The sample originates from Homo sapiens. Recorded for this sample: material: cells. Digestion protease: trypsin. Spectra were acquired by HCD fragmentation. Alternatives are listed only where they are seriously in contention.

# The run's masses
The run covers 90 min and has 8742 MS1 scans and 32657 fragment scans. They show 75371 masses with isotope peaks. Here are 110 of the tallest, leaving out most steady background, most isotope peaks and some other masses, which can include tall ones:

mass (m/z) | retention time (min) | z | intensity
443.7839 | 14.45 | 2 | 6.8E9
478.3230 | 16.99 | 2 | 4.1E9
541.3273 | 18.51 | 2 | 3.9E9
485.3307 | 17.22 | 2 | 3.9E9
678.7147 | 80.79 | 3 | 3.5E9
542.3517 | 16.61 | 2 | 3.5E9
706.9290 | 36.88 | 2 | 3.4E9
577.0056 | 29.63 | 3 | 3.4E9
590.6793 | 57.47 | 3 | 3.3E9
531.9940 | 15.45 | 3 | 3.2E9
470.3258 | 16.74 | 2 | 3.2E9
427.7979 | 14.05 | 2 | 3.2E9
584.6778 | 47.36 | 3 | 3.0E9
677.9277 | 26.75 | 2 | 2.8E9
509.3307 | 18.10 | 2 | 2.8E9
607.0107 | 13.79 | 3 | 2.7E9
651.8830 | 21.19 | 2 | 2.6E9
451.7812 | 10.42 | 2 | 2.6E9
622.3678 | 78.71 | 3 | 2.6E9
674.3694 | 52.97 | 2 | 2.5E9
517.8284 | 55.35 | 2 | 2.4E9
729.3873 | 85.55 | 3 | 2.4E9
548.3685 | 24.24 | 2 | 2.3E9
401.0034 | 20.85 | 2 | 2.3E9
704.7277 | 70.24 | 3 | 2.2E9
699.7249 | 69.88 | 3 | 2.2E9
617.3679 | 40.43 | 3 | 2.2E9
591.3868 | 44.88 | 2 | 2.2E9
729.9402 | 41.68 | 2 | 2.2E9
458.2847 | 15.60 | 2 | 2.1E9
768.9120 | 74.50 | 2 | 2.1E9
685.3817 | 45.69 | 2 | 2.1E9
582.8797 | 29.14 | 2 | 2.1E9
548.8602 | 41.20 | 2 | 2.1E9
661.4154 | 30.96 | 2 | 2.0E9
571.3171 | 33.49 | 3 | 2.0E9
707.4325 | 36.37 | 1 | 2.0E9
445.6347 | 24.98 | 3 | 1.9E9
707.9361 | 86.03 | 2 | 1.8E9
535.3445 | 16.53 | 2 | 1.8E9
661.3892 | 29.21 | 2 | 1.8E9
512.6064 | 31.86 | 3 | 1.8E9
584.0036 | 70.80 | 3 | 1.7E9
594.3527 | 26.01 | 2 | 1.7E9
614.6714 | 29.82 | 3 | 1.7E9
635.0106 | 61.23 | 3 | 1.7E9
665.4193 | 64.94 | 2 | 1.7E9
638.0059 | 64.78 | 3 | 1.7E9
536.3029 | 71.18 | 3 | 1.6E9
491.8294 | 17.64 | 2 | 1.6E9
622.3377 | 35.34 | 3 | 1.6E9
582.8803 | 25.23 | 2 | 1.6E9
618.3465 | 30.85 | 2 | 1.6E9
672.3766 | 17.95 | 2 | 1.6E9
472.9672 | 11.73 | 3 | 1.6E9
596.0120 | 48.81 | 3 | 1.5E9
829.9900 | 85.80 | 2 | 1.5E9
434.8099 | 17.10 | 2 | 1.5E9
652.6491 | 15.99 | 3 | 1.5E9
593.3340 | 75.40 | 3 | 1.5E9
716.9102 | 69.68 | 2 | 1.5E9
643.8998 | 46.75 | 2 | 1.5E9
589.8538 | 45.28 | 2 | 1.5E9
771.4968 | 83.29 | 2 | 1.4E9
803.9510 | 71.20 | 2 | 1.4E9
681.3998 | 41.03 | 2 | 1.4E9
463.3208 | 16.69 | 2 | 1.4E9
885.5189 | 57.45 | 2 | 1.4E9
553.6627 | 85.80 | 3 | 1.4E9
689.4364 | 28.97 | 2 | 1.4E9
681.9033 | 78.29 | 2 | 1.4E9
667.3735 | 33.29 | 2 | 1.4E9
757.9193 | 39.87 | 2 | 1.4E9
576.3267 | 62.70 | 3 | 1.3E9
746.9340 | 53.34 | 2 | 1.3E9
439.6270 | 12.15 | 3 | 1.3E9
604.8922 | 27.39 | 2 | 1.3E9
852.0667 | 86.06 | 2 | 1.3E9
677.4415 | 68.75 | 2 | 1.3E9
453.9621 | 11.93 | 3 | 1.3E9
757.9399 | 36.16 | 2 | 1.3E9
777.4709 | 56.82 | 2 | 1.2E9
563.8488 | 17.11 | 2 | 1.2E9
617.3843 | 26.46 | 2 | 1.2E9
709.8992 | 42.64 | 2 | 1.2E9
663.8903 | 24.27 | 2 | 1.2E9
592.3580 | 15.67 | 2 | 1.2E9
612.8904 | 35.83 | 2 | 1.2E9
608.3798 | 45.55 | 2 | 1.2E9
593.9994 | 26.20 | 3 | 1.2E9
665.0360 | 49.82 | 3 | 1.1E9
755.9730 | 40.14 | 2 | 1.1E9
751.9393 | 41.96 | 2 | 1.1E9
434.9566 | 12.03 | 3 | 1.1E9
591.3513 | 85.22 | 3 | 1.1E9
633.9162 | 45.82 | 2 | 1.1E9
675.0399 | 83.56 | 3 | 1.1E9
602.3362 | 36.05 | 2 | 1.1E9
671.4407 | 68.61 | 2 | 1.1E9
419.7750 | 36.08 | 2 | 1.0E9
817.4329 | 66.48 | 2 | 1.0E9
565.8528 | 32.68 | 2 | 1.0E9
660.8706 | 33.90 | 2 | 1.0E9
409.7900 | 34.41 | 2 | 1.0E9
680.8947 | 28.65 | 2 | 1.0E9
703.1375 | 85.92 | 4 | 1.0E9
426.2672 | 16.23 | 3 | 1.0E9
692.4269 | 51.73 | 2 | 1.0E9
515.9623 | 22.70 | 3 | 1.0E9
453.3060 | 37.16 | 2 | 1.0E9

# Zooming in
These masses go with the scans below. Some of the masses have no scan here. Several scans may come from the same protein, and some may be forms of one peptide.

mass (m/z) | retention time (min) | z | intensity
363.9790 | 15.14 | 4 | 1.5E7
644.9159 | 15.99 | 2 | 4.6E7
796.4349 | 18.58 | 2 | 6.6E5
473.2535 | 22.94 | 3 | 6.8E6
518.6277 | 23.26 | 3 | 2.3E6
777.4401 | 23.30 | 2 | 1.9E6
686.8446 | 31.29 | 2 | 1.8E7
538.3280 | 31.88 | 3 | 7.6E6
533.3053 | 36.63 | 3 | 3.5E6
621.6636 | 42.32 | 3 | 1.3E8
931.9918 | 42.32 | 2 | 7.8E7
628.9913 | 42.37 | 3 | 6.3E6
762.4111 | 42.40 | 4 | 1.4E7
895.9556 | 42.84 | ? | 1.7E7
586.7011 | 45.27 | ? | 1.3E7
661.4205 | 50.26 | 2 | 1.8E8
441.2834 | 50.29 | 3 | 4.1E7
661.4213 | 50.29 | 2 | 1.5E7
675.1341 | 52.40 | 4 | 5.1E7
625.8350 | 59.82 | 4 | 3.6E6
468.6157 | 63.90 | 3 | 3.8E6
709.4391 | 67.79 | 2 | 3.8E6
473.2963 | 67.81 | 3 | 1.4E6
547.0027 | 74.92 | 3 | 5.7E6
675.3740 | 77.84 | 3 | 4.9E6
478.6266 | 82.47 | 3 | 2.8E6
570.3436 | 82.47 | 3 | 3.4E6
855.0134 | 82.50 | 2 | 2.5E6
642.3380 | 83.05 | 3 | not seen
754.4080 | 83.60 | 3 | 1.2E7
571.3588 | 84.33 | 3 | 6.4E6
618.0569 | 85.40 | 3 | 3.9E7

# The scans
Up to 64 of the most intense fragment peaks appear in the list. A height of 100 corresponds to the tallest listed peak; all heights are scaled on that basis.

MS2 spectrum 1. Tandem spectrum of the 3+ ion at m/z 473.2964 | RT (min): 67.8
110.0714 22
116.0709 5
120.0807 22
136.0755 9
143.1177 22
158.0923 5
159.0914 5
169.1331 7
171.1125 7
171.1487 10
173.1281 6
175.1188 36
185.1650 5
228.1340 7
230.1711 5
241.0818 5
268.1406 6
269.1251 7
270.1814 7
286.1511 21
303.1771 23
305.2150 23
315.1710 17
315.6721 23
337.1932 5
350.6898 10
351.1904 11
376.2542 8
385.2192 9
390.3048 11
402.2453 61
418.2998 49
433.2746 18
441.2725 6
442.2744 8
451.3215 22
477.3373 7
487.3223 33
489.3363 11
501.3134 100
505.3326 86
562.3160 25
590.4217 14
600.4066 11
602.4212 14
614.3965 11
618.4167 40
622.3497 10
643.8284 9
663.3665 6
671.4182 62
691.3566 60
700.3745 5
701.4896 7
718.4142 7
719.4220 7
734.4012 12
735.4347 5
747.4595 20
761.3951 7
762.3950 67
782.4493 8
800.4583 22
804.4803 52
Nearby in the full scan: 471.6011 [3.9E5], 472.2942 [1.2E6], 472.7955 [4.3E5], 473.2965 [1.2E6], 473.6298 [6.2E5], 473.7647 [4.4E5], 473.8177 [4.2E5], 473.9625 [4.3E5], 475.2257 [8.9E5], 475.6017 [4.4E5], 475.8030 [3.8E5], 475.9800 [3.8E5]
Ions assigned:
mz,ion
143.1177,int GI-CO
158.0923,y1-NH3
171.1125,int GI
175.1188,y1
228.1340,int VQ
270.1814,int GIV
286.1511,y2-NH3
303.1771,y2
305.2150,intact tag
385.2192,y3-NH3
390.3048,a1
402.2453,y3
418.2998,b1
477.3373,a2
487.3223,b2-H2O
501.3134,y4
505.3326,b2
590.4217,a3
600.4066,b3-H2O
614.3965,y5
618.4167,b3
671.4182,y6
747.4595,b4
782.4493,y7-H2O
800.4583,y7
804.4803,b5
Sequence: [TMTpro]-LSLEGIVVQR
Confidence in the match: confident
Protein: General transcription factor IIF subunit 2 (GTF2F2, P13984)

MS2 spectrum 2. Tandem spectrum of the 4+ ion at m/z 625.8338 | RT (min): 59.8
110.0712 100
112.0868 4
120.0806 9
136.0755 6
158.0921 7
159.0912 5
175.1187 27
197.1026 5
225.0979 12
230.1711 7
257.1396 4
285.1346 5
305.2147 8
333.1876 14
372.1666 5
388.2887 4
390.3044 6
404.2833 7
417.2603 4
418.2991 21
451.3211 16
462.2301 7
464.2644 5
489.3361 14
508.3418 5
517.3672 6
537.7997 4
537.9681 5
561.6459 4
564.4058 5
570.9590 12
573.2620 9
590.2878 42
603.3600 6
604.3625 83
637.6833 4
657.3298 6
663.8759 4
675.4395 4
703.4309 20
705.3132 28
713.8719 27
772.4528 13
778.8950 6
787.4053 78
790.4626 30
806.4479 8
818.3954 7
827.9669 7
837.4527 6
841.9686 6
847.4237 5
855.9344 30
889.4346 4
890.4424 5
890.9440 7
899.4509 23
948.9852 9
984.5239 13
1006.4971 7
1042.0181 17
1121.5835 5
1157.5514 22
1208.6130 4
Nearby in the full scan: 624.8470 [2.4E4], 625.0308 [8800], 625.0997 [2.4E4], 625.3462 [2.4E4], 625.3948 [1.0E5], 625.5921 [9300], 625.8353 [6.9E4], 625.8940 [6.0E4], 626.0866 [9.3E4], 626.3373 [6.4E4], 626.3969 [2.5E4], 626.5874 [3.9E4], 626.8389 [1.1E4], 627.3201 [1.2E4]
Ions assigned:
mz,ion
110.0712,imm H
112.0868,imm R-NH3
120.0806,imm F
158.0921,y1-NH3
175.1187,y1
197.1026,int SH-CO
225.0979,int SH
257.1396,int HF-CO
285.1346,int HF
305.2147,intact tag
333.1876,y3
372.1666,int SHF
390.3044,a1
417.2603,int FIR
418.2991,b1
462.2301,y4
464.2644,b6²⁺
489.3361,b2
537.7997,b7²⁺
537.9681,b12³⁺
561.6459,b13³⁺
570.9590,y15³⁺
573.2620,y5-NH3
590.2878,y5
604.3625,b3
637.6833,b15³⁺
657.3298,y12²⁺
663.8759,b9-NH3²⁺
675.4395,a4
703.4309,b4
705.3132,y6
713.8719,y13²⁺
772.4528,b5-H2O
778.8950,y14-NH3²⁺
787.4053,y14²⁺
790.4626,b5
806.4479,b12²⁺
818.3954,y7
841.9686,b13²⁺
847.4237,y15-NH3²⁺
855.9344,y15²⁺
889.4346,y8
890.4424,y16-H2O²⁺
890.9440,y16-NH3²⁺
899.4509,y16²⁺
948.9852,y17²⁺
1006.4971,y18²⁺
1042.0181,y19²⁺
1157.5514,y11
Sequence: [TMTpro]-IADVSHFIRPGNALDQESAR
Confidence in the match: confident
Protein: Exosome complex exonuclease RRP44 (DIS3, Q9Y2L1)

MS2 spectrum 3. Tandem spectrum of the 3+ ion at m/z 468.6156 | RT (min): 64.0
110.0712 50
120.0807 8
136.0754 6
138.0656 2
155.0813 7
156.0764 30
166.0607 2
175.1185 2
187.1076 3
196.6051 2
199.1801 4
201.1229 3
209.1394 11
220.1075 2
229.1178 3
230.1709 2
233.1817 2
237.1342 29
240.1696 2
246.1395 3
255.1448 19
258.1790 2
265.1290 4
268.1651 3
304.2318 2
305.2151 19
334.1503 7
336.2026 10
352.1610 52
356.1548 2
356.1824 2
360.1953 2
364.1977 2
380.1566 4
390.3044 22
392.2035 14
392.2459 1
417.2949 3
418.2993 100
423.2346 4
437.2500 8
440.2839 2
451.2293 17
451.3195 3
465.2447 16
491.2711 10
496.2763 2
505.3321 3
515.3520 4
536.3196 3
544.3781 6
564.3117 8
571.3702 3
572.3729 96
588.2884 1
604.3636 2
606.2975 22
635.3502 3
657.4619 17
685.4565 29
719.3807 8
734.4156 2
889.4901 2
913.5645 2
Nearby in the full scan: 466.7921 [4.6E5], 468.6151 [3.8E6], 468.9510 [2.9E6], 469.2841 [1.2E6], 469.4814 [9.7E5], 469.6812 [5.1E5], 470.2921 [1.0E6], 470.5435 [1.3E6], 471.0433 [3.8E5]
Ions assigned:
mz,ion
110.0712,imm H
138.0656,y1-H2O
155.0813,int PG
156.0764,y1
196.6051,y3²⁺
201.1229,int ID-CO
229.1178,int ID
237.1342,y2-H2O
246.1395,y4²⁺
255.1448,y2
268.1651,int PGL
305.2151,intact tag
336.2026,int VHV
352.1610,int DVH
360.1953,y6²⁺
390.3044,a1
392.2035,y3
418.2993,b1
451.2293,int DVHV
465.2447,int IDVH
491.2711,y4
496.2763,int PGLID
515.3520,b2
544.3781,a3
572.3729,b3
588.2884,y5-H2O
606.2975,y5
657.4619,a4
685.4565,b4
719.3807,y6
889.4901,y8
913.5645,b6
Sequence: [TMTpro]-LPGLIDVHVH
Confidence in the match: confident
Protein: Multifunctional protein CAD (CAD, P27708)

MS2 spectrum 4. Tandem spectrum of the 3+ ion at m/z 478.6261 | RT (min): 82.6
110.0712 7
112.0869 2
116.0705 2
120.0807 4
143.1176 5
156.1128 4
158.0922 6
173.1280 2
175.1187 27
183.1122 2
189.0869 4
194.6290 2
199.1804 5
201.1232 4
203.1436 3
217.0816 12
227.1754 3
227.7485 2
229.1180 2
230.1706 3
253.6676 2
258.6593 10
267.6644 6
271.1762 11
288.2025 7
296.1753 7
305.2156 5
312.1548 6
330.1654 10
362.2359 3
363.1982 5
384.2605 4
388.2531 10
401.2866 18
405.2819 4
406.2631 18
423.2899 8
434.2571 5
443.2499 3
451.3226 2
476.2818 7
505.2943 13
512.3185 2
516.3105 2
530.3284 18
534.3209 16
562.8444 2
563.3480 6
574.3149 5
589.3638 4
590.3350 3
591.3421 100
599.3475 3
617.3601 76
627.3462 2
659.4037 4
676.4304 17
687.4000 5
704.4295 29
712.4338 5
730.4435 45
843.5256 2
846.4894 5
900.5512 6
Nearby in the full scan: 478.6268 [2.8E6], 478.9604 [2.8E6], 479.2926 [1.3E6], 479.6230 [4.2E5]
Ions assigned:
mz,ion
112.0869,imm R-NH3
158.0922,y1-NH3
173.1280,int LS-CO
175.1187,y1
183.1122,int LS-H2O
189.0869,int SE-CO
199.1804,int LL-CO
201.1232,int LS
217.0816,int SE
227.1754,int LL
271.1762,y2-NH3
288.2025,y2
305.2156,intact tag
312.1548,int LSE-H2O
330.1654,int LSE
384.2605,y3-NH3
401.2866,y3
406.2631,b1
443.2499,int LLSE
512.3185,y4-H2O
516.3105,b2-H2O
530.3284,y4
534.3209,b2
563.3480,a3
574.3149,b3-NH3
591.3421,b3
599.3475,y5-H2O
617.3601,y5
676.4304,a4
687.4000,b4-NH3
704.4295,b4
712.4338,y6-H2O
730.4435,y6
843.5256,y7
900.5512,y8
Sequence: [TMTpro]-TQGLLSEILR
Confidence in the match: confident
Protein: DNA-binding protein SATB1 (SATB1, Q01826) (or a close relative)

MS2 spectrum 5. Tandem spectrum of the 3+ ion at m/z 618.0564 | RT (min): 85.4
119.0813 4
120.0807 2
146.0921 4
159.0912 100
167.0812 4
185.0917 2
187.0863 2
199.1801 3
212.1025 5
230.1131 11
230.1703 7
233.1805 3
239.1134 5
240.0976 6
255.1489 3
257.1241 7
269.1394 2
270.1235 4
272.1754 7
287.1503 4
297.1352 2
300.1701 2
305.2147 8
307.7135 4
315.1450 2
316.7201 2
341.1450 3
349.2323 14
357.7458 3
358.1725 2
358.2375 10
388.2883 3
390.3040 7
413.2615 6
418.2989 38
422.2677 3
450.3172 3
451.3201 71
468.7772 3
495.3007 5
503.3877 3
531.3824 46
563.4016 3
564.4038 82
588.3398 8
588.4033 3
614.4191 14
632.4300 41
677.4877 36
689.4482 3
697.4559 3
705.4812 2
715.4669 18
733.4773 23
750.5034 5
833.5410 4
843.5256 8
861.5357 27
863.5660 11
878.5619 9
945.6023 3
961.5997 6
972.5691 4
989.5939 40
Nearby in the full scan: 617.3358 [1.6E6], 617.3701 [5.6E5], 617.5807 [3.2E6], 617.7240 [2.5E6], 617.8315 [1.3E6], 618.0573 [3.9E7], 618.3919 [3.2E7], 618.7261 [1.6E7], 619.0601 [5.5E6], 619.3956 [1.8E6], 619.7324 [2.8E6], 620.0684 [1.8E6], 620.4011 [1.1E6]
Ions assigned:
mz,ion
159.0912,imm W
212.1025,int TQ-H2O
230.1131,int TQ
257.1241,int QQ
272.1754,int WL-CO
287.1503,int QW-CO
300.1701,int WL
305.2147,intact tag
315.1450,int QW
358.1725,int TQQ
390.3040,a1
418.2989,b1
451.3201,y1
503.3877,a2
531.3824,b2
564.4038,y2
614.4191,b3-H2O
632.4300,b3
677.4877,y3
705.4812,a4
715.4669,b4-H2O
733.4773,b4
833.5410,a5
843.5256,b5-H2O
861.5357,b5
863.5660,y4
961.5997,a6
972.5691,b6-NH3
989.5939,b6
Sequence: [TMTpro]-LITTQQWLIK[TMTpro]
Confidence in the match: confident
Protein: ATP synthase F(0) complex subunit a (MT-ATP6, P00846)

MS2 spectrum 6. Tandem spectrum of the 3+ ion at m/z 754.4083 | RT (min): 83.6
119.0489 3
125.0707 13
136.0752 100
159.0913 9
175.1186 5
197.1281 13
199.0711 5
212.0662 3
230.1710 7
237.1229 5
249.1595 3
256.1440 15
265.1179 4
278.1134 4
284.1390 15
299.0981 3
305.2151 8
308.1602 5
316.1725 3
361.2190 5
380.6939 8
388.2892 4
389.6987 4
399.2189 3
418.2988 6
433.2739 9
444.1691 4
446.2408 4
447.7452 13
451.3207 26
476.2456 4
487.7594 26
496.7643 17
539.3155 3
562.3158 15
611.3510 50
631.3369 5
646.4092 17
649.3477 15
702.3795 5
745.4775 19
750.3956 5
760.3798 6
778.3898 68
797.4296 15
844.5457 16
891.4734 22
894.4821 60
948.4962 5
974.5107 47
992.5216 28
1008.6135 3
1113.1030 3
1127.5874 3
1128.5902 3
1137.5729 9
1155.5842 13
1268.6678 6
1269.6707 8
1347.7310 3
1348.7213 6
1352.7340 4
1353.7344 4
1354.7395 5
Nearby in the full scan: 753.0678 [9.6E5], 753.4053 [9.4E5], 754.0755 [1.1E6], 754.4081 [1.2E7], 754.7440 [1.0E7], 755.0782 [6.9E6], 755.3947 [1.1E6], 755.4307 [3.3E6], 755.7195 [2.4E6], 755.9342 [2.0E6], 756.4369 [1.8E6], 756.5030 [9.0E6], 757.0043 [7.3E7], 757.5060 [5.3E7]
Ions assigned:
mz,ion
136.0752,imm Y
159.0913,imm W
197.1281,int VP
237.1229,int TY-CO
256.1440,int PW-CO
265.1179,int TY
284.1390,int PW
305.2151,intact tag
399.2189,y3²⁺
433.2739,b1
444.1691,int PWC[Carbamidomethyl]
447.7452,y4²⁺
451.3207,y1
562.3158,b2
611.3510,y2
631.3369,b3-H2O
649.3477,b3
750.3956,a4
760.3798,b4-H2O
778.3898,b4
797.4296,y3
891.4734,b5
894.4821,y4
974.5107,b6-H2O
992.5216,b6
1127.5874,a7
1128.5902,a7+i
1137.5729,b7-H2O
1155.5842,b7
1268.6678,b8
1269.6707,b8+i
1352.7340,y8-H2O
1353.7344,y8-H2O+i
1354.7395,y8-H2O+2i
Sequence: [TMTpro]-QESEITYLVPWC[Carbamidomethyl]K[TMTpro]
Confidence in the match: confident
Protein: Protein NipSnap homolog 3A (NIPSNAP3A, Q9UFN0)

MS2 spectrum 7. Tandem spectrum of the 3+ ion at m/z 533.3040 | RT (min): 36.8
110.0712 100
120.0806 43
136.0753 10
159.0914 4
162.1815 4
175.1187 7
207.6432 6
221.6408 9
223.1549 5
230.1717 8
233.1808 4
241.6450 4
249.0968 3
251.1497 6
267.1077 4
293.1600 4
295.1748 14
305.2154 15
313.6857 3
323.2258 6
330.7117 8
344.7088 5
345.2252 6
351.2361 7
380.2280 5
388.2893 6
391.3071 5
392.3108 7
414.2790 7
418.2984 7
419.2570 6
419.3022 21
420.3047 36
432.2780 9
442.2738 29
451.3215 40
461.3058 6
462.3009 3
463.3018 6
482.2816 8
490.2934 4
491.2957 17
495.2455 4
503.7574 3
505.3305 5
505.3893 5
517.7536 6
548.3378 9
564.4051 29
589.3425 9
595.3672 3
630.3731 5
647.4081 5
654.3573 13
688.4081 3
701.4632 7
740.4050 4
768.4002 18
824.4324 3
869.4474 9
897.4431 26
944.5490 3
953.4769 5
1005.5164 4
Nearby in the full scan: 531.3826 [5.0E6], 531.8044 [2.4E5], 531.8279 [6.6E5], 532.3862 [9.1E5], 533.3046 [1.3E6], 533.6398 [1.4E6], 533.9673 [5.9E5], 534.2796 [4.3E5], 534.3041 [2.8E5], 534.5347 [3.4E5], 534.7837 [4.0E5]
Ions assigned:
mz,ion
110.0712,imm H
136.0753,imm Y
159.0914,imm W
223.1549,int HL-CO
249.0968,int EH-H2O
251.1497,int HL
267.1077,int EH
305.2154,intact tag
351.2361,y3²⁺
451.3215,y1
463.3018,a1
491.2957,b1
517.7536,b5²⁺
564.4051,y2
654.3573,b2
701.4632,y3
740.4050,a3
768.4002,b3
869.4474,a4
897.4431,b4
944.5490,y5
Sequence: [TMTpro]-WYNEHLK[TMTpro]
Confidence in the match: confident
Protein: Exosome complex exonuclease RRP44 (DIS3, Q9Y2L1)

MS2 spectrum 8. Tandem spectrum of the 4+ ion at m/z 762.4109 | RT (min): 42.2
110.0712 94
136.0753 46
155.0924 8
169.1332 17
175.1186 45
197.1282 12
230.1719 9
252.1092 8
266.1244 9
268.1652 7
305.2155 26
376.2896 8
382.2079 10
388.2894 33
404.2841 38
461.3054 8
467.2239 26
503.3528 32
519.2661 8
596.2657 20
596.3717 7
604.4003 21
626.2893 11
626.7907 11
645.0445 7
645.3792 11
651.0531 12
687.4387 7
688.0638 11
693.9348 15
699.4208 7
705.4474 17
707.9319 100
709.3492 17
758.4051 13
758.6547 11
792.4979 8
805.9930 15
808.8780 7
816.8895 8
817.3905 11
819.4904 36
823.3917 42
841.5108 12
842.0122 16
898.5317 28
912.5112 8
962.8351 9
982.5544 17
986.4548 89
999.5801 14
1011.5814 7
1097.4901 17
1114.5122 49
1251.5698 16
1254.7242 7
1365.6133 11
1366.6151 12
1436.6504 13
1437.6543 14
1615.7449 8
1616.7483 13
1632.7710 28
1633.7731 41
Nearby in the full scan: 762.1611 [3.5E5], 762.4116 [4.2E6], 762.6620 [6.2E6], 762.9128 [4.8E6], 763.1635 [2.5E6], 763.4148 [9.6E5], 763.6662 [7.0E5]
Ions assigned:
mz,ion
110.0712,imm H
136.0753,imm Y
169.1332,int PV-CO
175.1186,y1
197.1282,int PV
252.1092,int NH
266.1244,int HQ
268.1652,int PVA
305.2155,intact tag
376.2896,a1
382.2079,int PVAN
404.2841,b1
467.2239,y3
503.3528,b2
519.2661,int PVANH
596.2657,y4
596.3717,int YK[TMTpro]
604.4003,b3
626.2893,y9²⁺
626.7907,y9²⁺+i
645.0445,b12³⁺
645.3792,b12³⁺+i
687.4387,b4-H2O
699.4208,b7-NH3²⁺
705.4474,b4
707.9319,b7²⁺
709.3492,y5
792.4979,int YK[TMTpro]PV
805.9930,b9²⁺
816.8895,y13²⁺
817.3905,y13²⁺+i
819.4904,b5
823.3917,y6
841.5108,b10²⁺
842.0122,b10²⁺+i
898.5317,b11²⁺
982.5544,b6
986.4548,y7
1097.4901,y8-NH3
1114.5122,y8
1251.5698,y9
1365.6133,y10
1366.6151,y10+i
1436.6504,y11
1437.6543,y11+i
1615.7449,y13-NH3
1616.7483,y13-NH3+i
1632.7710,y13
1633.7731,y13+i
Sequence: [TMTpro]-VVTTNYK[TMTpro]PVANHQYNIEYER
Confidence in the match: confident
Protein: General transcription factor IIF subunit 2 (GTF2F2, P13984)

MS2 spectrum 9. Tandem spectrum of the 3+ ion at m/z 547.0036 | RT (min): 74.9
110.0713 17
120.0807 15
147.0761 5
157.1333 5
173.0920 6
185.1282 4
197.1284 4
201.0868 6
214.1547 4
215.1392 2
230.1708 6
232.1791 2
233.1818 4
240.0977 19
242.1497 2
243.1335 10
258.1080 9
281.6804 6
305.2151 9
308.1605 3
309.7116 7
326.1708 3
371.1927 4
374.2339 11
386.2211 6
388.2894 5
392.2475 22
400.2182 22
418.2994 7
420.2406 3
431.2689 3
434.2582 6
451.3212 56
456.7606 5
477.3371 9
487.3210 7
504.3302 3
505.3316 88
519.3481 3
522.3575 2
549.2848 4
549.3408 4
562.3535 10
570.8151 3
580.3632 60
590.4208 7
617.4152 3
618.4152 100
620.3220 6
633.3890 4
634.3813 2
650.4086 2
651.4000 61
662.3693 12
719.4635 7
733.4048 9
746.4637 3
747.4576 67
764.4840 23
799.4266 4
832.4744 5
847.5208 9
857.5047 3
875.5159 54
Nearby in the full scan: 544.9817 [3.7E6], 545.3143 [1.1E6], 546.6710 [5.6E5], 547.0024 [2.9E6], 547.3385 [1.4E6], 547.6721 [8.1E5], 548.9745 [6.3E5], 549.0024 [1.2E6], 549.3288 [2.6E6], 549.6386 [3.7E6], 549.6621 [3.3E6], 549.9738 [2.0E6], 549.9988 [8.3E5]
Ions assigned:
mz,ion
157.1333,int LA-CO
173.0920,int AE-CO
185.1282,int LA
201.0868,int AE
214.1547,int QL-CO
215.1392,int LE-CO
240.0977,int EQ-H2O
242.1497,int QL
243.1335,int LE
258.1080,int EQ
281.6804,y2-H2O²⁺
305.2151,intact tag
371.1927,int LEQ
374.2339,y4-NH3²⁺
392.2475,b1
451.3212,y1
477.3371,a2
487.3210,b2-H2O
505.3316,b2
562.3535,y2-H2O
580.3632,y2
590.4208,a3
618.4152,b3
633.3890,y3-H2O
651.4000,y3
719.4635,a4
747.4576,b4
764.4840,y4
847.5208,a5
857.5047,b5-H2O
875.5159,b5
Sequence: [TMTpro]-SILEQLAEK[TMTpro]
Confidence in the match: confident
Protein: Multifunctional protein CAD (CAD, P27708)

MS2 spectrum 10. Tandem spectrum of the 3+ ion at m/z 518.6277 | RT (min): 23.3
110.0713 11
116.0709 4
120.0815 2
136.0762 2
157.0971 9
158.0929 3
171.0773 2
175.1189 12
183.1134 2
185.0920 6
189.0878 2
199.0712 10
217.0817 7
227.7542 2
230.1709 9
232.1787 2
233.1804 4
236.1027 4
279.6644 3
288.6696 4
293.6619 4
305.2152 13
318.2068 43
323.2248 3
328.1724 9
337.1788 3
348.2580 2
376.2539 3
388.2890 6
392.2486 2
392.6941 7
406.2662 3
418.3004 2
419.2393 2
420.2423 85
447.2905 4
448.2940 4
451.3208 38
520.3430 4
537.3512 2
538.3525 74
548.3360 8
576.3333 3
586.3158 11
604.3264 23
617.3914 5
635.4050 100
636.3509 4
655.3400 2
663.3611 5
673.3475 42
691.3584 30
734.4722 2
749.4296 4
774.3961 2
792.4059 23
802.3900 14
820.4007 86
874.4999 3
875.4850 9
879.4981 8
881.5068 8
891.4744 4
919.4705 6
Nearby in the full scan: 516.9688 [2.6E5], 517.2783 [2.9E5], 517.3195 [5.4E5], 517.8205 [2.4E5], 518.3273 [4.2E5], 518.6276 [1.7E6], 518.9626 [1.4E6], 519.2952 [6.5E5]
Ions assigned:
mz,ion
157.0971,int PS-CO
185.0920,int PS
189.0878,int SE-CO
199.0712,int SE-H2O
217.0817,int SE
305.2152,intact tag
318.2068,y3²⁺
392.2486,a1
420.2423,b1
451.3208,y1
520.3430,y2-H2O
538.3525,y2
576.3333,a3
586.3158,b3-H2O
604.3264,b3
617.3914,y3-H2O
635.4050,y3
663.3611,a4
673.3475,b4-H2O
691.3584,b4
734.4722,y4
792.4059,a5
802.3900,b5-H2O
820.4007,b5
891.4744,a6
919.4705,b6
Sequence: [TMTpro]-DPSSEVPSK[TMTpro]
Confidence in the match: confident
Protein: Structural maintenance of chromosomes protein 5 (SMC5, Q8IY18)

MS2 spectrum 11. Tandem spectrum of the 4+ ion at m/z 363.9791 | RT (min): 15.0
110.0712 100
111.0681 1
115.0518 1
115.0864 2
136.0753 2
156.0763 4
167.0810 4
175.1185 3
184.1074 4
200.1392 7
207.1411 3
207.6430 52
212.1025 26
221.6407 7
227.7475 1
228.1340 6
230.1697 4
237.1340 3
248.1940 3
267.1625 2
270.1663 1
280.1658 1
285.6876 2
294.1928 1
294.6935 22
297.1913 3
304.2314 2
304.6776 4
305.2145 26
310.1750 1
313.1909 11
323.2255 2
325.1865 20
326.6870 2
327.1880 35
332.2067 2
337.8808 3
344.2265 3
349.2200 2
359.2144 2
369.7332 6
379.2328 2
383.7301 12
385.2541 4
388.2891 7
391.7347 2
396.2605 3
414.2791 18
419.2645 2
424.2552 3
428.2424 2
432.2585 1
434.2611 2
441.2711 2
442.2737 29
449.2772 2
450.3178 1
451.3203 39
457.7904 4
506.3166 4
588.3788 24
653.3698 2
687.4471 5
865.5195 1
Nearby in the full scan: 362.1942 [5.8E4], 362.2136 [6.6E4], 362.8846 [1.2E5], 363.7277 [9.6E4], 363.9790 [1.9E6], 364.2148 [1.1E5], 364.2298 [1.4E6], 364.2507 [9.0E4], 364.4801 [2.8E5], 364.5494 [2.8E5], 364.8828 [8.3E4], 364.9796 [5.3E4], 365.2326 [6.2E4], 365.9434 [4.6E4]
Ions assigned:
mz,ion
110.0712,imm H
184.1074,int PN-CO
200.1392,int NL-CO
212.1025,int PN
221.6407,b1²⁺
228.1340,int NL
237.1340,int VH
270.1663,b2²⁺
294.6935,y2²⁺
305.2145,intact tag
325.1865,int PNL
327.1880,b3²⁺
337.8808,y6³⁺
344.2265,y3²⁺
383.7301,b4²⁺
414.2791,a1
424.2552,b5-H2O²⁺
442.2737,b1
449.2772,y5-NH3²⁺
451.3203,y1
457.7904,y5²⁺
506.3166,y6²⁺
588.3788,y2
653.3698,b3
687.4471,y3
865.5195,b5
Sequence: [TMTpro]-HPNLVHK[TMTpro]
Confidence in the match: confident
Protein: Glycogen debranching enzyme (AGL, P35573)

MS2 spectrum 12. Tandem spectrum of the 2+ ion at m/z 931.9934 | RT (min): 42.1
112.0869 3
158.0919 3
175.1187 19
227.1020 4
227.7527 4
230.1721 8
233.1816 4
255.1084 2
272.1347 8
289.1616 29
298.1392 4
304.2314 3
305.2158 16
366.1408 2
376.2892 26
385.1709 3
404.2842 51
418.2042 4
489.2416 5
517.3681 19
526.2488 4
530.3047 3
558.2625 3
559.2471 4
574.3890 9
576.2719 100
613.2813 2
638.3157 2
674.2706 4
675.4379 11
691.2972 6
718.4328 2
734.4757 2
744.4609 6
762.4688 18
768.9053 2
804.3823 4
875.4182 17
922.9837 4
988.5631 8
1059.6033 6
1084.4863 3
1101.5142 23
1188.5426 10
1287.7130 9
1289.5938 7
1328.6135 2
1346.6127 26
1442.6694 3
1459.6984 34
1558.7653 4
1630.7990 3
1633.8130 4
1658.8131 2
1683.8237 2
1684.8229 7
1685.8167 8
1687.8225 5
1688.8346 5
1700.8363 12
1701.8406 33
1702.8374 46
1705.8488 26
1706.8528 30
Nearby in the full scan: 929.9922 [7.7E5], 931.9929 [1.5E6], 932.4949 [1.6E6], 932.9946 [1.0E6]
Ions assigned:
mz,ion
112.0869,imm R-NH3
158.0919,y1-NH3
175.1187,y1
227.1020,int PE
272.1347,y2-NH3
289.1616,y2
298.1392,int PEA
305.2158,intact tag
376.2892,a1
385.1709,int SPEA
404.2842,b1
418.2042,y3
489.2416,y4
517.3681,b2
526.2488,int PEAID
558.2625,y5-H2O
559.2471,y5-NH3
574.3890,b3
576.2719,y5
613.2813,int PEAIDS
674.2706,y6-NH3
675.4379,b4
691.2972,y6
734.4757,a5
744.4609,b5-H2O
762.4688,b5
804.3823,y7
875.4182,y8
922.9837,p-H2O²⁺
988.5631,b7
1059.6033,b8
1084.4863,y10-NH3
1101.5142,y10
1188.5426,y11
1287.7130,b10
1289.5938,y12
1328.6135,y13-H2O
1346.6127,y13
1442.6694,y14-NH3
1459.6984,y14
Sequence: [TMTpro]-VLGTSPEAIDSAENR
Confidence in the match: confident
Protein: Multifunctional protein CAD (CAD, P27708)

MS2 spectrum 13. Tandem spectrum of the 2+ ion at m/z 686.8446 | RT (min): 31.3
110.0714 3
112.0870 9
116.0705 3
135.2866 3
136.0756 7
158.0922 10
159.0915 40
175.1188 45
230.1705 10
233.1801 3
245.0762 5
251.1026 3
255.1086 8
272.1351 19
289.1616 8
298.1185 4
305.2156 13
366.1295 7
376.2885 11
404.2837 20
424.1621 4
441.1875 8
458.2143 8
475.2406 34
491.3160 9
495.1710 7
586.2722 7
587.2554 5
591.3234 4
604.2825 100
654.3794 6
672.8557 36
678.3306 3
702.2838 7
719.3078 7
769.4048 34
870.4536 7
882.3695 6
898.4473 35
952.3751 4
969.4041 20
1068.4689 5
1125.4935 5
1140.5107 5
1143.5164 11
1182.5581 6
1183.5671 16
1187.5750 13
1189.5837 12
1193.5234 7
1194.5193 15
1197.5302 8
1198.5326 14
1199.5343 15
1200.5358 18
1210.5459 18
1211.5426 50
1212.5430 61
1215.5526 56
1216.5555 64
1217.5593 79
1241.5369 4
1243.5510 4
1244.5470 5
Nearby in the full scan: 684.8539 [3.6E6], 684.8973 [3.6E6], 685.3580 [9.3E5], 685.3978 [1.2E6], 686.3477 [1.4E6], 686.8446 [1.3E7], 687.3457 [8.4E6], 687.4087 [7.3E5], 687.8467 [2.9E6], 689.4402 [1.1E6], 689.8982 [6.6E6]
Ions assigned:
mz,ion
112.0870,imm R-NH3
136.0756,imm Y
158.0922,y1-NH3
159.0915,imm W
175.1188,y1
245.0762,int DE
251.1026,int SY
272.1351,y2-NH3
289.1616,y2
305.2156,intact tag
366.1295,int SYD
376.2885,a1
404.2837,b1
458.2143,y3-NH3
475.2406,y3
491.3160,b2
495.1710,int SYDE
586.2722,y4-H2O
587.2554,y4-NH3
604.2825,y4
654.3794,b3
678.3306,p-NH3²⁺
702.2838,y5-NH3
719.3078,y5
769.4048,b4
870.4536,a5
882.3695,y6
898.4473,b5
952.3751,y7-NH3
969.4041,y7
Sequence: [TMTpro]-VSYDEWNR
Confidence in the match: confident
Protein: Glycogen debranching enzyme (AGL, P35573)

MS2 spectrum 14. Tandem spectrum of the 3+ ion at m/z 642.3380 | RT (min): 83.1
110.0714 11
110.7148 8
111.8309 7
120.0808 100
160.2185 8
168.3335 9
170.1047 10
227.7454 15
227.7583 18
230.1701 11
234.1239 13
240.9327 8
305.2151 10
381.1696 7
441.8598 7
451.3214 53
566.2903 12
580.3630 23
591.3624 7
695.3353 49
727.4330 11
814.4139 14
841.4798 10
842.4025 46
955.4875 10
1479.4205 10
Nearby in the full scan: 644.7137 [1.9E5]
Ions assigned:
mz,ion
120.0808,imm F
305.2151,intact tag
451.3214,y1
566.2903,b2
580.3630,y2
695.3353,b3
727.4330,y3
814.4139,a4
841.4798,y4
842.4025,b4
955.4875,b5
Sequence: [TMTpro]-M[Oxidation]NEFLENFEK[TMTpro]
Confidence in the match: confident
Protein: Protein NipSnap homolog 3A (NIPSNAP3A, Q9UFN0)

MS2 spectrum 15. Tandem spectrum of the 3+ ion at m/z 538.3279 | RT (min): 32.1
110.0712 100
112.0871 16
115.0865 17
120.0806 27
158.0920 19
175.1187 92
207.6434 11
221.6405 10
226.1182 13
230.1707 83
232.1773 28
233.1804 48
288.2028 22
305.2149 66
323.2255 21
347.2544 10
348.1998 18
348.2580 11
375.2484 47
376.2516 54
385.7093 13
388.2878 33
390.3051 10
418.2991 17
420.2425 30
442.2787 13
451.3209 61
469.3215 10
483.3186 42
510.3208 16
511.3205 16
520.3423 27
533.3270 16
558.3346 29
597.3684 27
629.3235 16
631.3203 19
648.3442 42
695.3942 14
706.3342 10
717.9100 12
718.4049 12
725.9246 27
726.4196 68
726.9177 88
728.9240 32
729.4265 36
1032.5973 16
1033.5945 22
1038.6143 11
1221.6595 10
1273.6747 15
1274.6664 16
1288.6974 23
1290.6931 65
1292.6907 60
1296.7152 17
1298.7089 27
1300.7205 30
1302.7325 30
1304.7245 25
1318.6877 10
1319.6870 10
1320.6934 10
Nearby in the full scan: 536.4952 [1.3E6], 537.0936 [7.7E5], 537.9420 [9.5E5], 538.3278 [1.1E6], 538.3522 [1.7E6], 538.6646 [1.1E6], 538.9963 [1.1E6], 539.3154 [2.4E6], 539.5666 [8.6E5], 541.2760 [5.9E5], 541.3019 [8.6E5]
Ions assigned:
mz,ion
112.0871,imm R-NH3
120.0806,imm F
158.0920,y1-NH3
175.1187,y1
305.2149,intact tag
420.2425,b1
483.3186,b3²⁺
533.3270,b2
597.3684,y7²⁺
631.3203,y5-NH3
648.3442,y5
Sequence: [TMTpro]-DLK[TMTpro]PQTFR
Confidence in the match: probable
Protein: Integrator complex subunit 6 (INTS6, Q9UL03)

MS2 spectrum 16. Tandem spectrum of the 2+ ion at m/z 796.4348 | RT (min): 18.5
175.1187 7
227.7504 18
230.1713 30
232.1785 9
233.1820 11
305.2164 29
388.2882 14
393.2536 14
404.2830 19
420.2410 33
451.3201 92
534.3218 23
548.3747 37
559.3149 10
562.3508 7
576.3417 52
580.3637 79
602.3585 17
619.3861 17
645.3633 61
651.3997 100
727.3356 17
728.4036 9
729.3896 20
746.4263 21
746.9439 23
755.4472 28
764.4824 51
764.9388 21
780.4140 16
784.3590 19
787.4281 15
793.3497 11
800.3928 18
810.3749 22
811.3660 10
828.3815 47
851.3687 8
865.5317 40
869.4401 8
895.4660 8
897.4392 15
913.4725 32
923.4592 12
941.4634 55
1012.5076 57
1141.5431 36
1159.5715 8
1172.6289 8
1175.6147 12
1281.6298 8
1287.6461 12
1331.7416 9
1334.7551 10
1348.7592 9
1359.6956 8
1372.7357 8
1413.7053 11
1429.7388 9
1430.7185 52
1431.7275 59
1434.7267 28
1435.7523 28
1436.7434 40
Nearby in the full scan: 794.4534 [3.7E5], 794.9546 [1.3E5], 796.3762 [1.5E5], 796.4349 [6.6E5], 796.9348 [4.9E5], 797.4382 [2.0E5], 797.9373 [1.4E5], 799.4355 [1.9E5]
Ions assigned:
mz,ion
305.2164,intact tag
420.2410,b1
451.3201,y1
559.3149,b2-NH3
562.3508,y2-H2O
576.3417,b2
580.3637,y2
651.3997,y3
727.3356,b3
764.4824,y4
787.4281,p-H2O²⁺
800.3928,a4
810.3749,b4-H2O
828.3815,b4
865.5317,y5
913.4725,a5
923.4592,b5-H2O
941.4634,b5
1012.5076,b6
1141.5431,b7
1172.6289,y7
Sequence: [TMTpro]-DRC[Trioxidation]TLAEK[TMTpro]
Confidence in the match: probable
Protein: Cofilin-1 (CFL1, P23528)

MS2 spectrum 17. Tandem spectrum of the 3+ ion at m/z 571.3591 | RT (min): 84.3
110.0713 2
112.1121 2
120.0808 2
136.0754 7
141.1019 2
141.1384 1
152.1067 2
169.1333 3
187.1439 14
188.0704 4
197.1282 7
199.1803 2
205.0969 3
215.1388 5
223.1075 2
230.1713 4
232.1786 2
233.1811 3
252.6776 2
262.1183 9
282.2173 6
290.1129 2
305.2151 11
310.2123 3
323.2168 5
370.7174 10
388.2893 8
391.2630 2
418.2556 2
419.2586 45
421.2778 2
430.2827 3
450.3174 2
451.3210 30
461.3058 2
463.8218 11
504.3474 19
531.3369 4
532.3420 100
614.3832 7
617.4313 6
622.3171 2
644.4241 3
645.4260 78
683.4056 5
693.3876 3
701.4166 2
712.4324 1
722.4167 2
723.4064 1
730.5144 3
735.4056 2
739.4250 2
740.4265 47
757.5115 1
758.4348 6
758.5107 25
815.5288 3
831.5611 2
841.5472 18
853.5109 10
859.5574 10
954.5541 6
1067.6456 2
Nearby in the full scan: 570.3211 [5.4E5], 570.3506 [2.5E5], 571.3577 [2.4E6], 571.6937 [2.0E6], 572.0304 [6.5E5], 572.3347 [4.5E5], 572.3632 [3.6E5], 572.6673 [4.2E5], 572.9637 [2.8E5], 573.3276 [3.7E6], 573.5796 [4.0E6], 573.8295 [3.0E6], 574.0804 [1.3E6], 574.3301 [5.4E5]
Ions assigned: nothing assigned
Sequence: unknown

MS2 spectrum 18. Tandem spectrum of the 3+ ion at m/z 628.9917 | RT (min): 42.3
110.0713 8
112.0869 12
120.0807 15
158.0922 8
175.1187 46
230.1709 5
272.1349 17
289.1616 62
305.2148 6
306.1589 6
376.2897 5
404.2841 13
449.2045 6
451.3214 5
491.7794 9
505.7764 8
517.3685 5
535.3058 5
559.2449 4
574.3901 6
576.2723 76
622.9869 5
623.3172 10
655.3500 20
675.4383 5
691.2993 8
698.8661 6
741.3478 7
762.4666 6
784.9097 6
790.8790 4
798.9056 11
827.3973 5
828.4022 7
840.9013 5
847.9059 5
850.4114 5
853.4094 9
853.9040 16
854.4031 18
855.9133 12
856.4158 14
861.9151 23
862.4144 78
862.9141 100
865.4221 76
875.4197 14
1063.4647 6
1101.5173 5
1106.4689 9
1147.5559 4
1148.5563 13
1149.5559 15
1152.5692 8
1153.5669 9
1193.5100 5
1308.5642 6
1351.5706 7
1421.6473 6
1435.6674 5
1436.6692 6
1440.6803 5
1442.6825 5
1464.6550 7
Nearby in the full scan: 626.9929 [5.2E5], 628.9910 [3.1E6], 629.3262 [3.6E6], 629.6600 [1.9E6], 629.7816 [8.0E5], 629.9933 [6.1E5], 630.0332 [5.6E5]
Compared with scan 12, this peptide measures about 21.98 Da heavier. The peaks in common include scan 12's b3, b4, b5, y1, y2, y5, y6 and y8.
Ions assigned:
mz,ion
112.0869,imm R-NH3
158.0922,y1-NH3
175.1187,y1
272.1349,y2-NH3
289.1616,y2
305.2148,intact tag
376.2897,a1
404.2841,b1
517.3685,b2
559.2449,y5-NH3
574.3901,b3
576.2723,y5
622.9869,p-H2O³⁺
623.3172,p-NH3³⁺
675.4383,b4
691.2993,y6
741.3478,y14²⁺
762.4666,b5
875.4197,y8
1106.4689,y10-NH3
1193.5100,y11-NH3
1351.5706,y13-NH3
1464.6550,y14-NH3
Sequence: [TMTpro]-VLGTSPEAIDSAENR, carrying a sodium ion in place of a proton (+21.982 Da) at an undetermined site
Confidence in the match: probable
Protein: Multifunctional protein CAD (CAD, P27708)

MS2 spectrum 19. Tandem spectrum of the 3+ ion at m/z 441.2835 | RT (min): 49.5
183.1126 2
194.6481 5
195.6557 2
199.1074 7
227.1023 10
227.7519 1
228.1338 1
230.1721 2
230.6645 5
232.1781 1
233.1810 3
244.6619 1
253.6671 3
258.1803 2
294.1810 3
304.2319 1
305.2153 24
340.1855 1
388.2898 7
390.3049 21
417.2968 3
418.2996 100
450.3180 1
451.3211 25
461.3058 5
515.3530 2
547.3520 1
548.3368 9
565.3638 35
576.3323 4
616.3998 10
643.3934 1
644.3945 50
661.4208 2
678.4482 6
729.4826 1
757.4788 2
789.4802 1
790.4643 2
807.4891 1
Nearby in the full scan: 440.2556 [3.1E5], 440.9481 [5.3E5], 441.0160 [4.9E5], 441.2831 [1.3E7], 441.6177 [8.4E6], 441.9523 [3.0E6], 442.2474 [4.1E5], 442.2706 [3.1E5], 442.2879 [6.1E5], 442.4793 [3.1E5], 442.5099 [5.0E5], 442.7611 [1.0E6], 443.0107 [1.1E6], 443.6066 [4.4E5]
Ions assigned:
mz,ion
199.1074,int PE-CO
227.1023,int PE
228.1338,int LGG
305.2153,intact tag
340.1855,int PEL
390.3049,a1
418.2996,b1
451.3211,y1
515.3530,b2
547.3520,y3-H2O
548.3368,y3-NH3
565.3638,y3
616.3998,a3
644.3945,b3
661.4208,y4-NH3
678.4482,y4
729.4826,a4
757.4788,b4
789.4802,y5-H2O
790.4643,y5-NH3
807.4891,y5
Sequence: [TMTpro]-IPELGGK[TMTpro]
Confidence in the match: confident
Protein: Histone-lysine N-methyltransferase 2C (KMT2C, Q8NEZ4)

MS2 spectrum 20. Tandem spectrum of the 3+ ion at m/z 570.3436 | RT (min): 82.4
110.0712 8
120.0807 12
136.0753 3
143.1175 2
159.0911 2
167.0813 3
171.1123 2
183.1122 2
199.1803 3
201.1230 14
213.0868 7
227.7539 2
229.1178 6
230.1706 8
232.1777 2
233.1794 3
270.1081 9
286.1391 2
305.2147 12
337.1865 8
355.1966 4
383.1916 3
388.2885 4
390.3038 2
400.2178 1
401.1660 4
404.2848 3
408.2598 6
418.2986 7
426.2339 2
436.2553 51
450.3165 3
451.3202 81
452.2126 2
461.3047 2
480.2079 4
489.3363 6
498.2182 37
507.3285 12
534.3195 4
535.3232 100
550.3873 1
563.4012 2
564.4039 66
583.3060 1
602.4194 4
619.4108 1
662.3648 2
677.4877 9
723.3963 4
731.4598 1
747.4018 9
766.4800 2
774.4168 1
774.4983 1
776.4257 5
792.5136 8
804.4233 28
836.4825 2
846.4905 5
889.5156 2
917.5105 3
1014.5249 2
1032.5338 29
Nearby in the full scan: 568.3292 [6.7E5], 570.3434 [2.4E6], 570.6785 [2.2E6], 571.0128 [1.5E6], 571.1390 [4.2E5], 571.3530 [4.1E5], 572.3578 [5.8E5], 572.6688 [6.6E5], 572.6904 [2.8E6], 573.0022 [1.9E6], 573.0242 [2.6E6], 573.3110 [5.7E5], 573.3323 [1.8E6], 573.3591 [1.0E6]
Ions assigned:
mz,ion
143.1175,int GL-CO
171.1123,int GL
201.1230,int LD-CO
213.0868,int PN[Deamidated]
229.1178,int LD
270.1081,int PN[Deamidated]G
286.1391,int N[Deamidated]GL
305.2147,intact tag
383.1916,int PN[Deamidated]GL
401.1660,int N[Deamidated]GLD
408.2598,a1
436.2553,b1
451.3202,y1
498.2182,int PN[Deamidated]GLD
507.3285,a2
535.3232,b2
564.4039,y2
677.4877,y3
747.4018,b4
774.4983,y4-H2O
776.4257,a5
792.5136,y4
804.4233,b5
889.5156,a6
917.5105,b6
1014.5249,b7-H2O
1032.5338,b7
Sequence: [TMTpro]-MVPN[Deamidated]GLDILK[TMTpro]
Confidence in the match: confident
Protein: Glycogen debranching enzyme (AGL, P35573)

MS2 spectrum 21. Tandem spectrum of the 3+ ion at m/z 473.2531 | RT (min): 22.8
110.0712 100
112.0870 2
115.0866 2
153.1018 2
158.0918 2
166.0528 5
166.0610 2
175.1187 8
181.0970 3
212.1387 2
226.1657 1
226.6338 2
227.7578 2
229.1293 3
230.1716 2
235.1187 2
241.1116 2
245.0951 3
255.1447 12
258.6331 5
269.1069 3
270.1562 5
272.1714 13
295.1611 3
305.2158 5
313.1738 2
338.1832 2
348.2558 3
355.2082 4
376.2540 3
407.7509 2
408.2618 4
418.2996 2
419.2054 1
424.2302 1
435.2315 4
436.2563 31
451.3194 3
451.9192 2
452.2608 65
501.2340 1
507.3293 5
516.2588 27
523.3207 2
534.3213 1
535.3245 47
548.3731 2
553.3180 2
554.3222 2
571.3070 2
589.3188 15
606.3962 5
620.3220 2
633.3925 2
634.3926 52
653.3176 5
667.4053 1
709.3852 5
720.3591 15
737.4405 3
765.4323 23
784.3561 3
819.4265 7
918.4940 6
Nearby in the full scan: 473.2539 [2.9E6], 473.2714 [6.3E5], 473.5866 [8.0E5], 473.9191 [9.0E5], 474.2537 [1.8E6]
Ions assigned:
mz,ion
110.0712,imm H
112.0870,imm R-NH3
158.0918,y1-NH3
175.1187,y1
226.6338,y4-CH4SO²⁺
235.1187,int HP
241.1116,int MH-CO
245.0951,int PM[Oxidation]
255.1447,y2-NH3
258.6331,y4²⁺
269.1069,int MH
272.1714,y2
305.2158,intact tag
355.2082,y3-CH4SO
408.2618,a1
419.2054,y3
436.2563,b1
451.9192,p-CH4SO³⁺
452.2608,y4-CH4SO
507.3293,a2
516.2588,y4
535.3245,b2
589.3188,y5-CH4SO
606.3962,a3
634.3926,b3
653.3176,y5
720.3591,y6-CH4SO
737.4405,a4
765.4323,b4
784.3561,y6
819.4265,y7-CH4SO
918.4940,y8-CH4SO
Sequence: [TMTpro]-MVVMHPM[Oxidation]PR
Confidence in the match: confident
Protein: Multifunctional protein CAD (CAD, P27708)

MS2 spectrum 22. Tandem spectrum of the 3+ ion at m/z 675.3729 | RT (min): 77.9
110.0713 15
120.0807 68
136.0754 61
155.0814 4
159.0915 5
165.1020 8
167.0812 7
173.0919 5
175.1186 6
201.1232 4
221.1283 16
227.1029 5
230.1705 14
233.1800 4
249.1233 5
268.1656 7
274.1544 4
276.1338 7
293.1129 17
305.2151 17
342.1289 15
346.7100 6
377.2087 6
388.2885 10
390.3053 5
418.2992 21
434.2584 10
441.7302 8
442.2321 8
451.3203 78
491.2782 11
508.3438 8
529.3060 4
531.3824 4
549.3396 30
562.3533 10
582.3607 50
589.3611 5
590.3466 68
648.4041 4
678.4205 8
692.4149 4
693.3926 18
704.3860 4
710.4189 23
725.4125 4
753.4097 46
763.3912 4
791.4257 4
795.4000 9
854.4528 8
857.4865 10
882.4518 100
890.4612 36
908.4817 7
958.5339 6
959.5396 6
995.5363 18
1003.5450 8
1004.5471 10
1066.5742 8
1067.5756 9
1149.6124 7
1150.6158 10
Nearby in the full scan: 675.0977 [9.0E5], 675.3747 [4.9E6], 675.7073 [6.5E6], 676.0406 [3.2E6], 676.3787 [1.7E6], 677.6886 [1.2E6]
Ions assigned:
mz,ion
120.0807,imm F
136.0754,imm Y
155.0814,int AT-H2O
173.0919,int AT
221.1283,int TF-CO
249.1233,int TF
276.1338,int FQ
293.1129,int YE
305.2151,intact tag
434.2584,b1
451.3203,y1
491.2782,b2
562.3533,a3
582.3607,y2
590.3466,b3
693.3926,y3-NH3
710.4189,y3
725.4125,a4
753.4097,b4
854.4528,a5
857.4865,y4
882.4518,b5
958.5339,y5
959.5396,y5+i
995.5363,b6
1066.5742,b7
1067.5756,b7+i
1149.6124,b8-H2O
Sequence: [TMTpro]-EGVYELATFQMK[TMTpro]
Confidence in the match: confident
Protein: Protein NipSnap homolog 3A (NIPSNAP3A, Q9UFN0)

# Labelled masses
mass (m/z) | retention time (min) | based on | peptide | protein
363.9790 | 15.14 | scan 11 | [TMTpro]-HPNLVHK[TMTpro] | AGL
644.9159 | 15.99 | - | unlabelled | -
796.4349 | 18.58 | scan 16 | [TMTpro]-DRC[Trioxidation]TLAEK[TMTpro] | CFL1
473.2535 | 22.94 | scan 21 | [TMTpro]-MVVMHPM[Oxidation]PR | CAD
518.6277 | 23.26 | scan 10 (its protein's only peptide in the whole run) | [TMTpro]-DPSSEVPSK[TMTpro] | SMC5 (rests on one peptide)
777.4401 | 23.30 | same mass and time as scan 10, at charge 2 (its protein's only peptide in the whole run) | [TMTpro]-DPSSEVPSK[TMTpro] | SMC5 (rests on one peptide)
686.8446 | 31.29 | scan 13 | [TMTpro]-VSYDEWNR | AGL
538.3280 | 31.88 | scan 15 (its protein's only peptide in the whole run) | [TMTpro]-DLK[TMTpro]PQTFR | INTS6 (rests on one peptide)
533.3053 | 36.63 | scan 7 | [TMTpro]-WYNEHLK[TMTpro] | DIS3
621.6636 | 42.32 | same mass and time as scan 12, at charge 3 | [TMTpro]-VLGTSPEAIDSAENR | CAD
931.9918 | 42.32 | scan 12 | [TMTpro]-VLGTSPEAIDSAENR | CAD
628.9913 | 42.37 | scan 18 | [TMTpro]-VLGTSPEAIDSAENR, carrying a sodium ion in place of a proton (+21.982 Da) at an undetermined site | CAD
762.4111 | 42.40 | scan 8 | [TMTpro]-VVTTNYK[TMTpro]PVANHQYNIEYER | GTF2F2
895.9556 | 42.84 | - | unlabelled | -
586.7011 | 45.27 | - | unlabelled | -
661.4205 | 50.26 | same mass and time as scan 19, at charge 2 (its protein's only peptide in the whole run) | [TMTpro]-IPELGGK[TMTpro] | KMT2C (rests on one peptide)
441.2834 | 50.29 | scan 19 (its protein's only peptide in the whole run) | [TMTpro]-IPELGGK[TMTpro] | KMT2C (rests on one peptide)
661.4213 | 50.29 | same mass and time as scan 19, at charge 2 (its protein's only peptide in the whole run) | [TMTpro]-IPELGGK[TMTpro] | KMT2C (rests on one peptide)
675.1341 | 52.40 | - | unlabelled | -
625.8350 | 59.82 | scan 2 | [TMTpro]-IADVSHFIRPGNALDQESAR | DIS3
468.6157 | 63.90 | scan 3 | [TMTpro]-LPGLIDVHVH | CAD
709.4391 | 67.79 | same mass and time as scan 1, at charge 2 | [TMTpro]-LSLEGIVVQR | GTF2F2
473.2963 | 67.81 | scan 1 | [TMTpro]-LSLEGIVVQR | GTF2F2
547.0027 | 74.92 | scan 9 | [TMTpro]-SILEQLAEK[TMTpro] | CAD
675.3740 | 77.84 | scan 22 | [TMTpro]-EGVYELATFQMK[TMTpro] | NIPSNAP3A
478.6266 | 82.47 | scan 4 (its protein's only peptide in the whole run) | [TMTpro]-TQGLLSEILR | SATB1 (or a close relative) (rests on one peptide)
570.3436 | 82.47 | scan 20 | [TMTpro]-MVPN[Deamidated]GLDILK[TMTpro] | AGL
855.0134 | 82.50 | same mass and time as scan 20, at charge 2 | [TMTpro]-MVPN[Deamidated]GLDILK[TMTpro] | AGL
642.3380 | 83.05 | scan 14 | [TMTpro]-M[Oxidation]NEFLENFEK[TMTpro] | NIPSNAP3A
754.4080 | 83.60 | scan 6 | [TMTpro]-QESEITYLVPWC[Carbamidomethyl]K[TMTpro] | NIPSNAP3A
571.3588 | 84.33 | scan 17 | unlabelled | -
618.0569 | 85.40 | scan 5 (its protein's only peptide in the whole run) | [TMTpro]-LITTQQWLIK[TMTpro] | MT-ATP6 (rests on one peptide)

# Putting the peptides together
- Scans 1 and 8: 2 peptides of General transcription factor IIF subunit 2 (GTF2F2, P13984). These scans cover residues 104-113 and 148-167 of its 249 residues.
- Scans 2 and 7: 2 peptides of Exosome complex exonuclease RRP44 (DIS3, Q9Y2L1). These scans cover residues 155-161 and 506-525 of its 958 residues.
- Scans 3, 9, 12, 18 and 21: 4 peptides of Multifunctional protein CAD (CAD, P27708). These scans cover residues 1034-1048, 1379-1387, 1464-1473 and 2179-2187 of its 2225 residues.
- Scans 6, 14 and 22: 3 peptides of Protein NipSnap homolog 3A (NIPSNAP3A, Q9UFN0). These scans cover residues 49-58, 124-136 and 143-154 of its 247 residues.
- Scans 11, 13 and 20: 3 peptides of Glycogen debranching enzyme (AGL, P35573). These scans cover residues 1167-1176, 1322-1329 and 1352-1358 of its 1532 residues.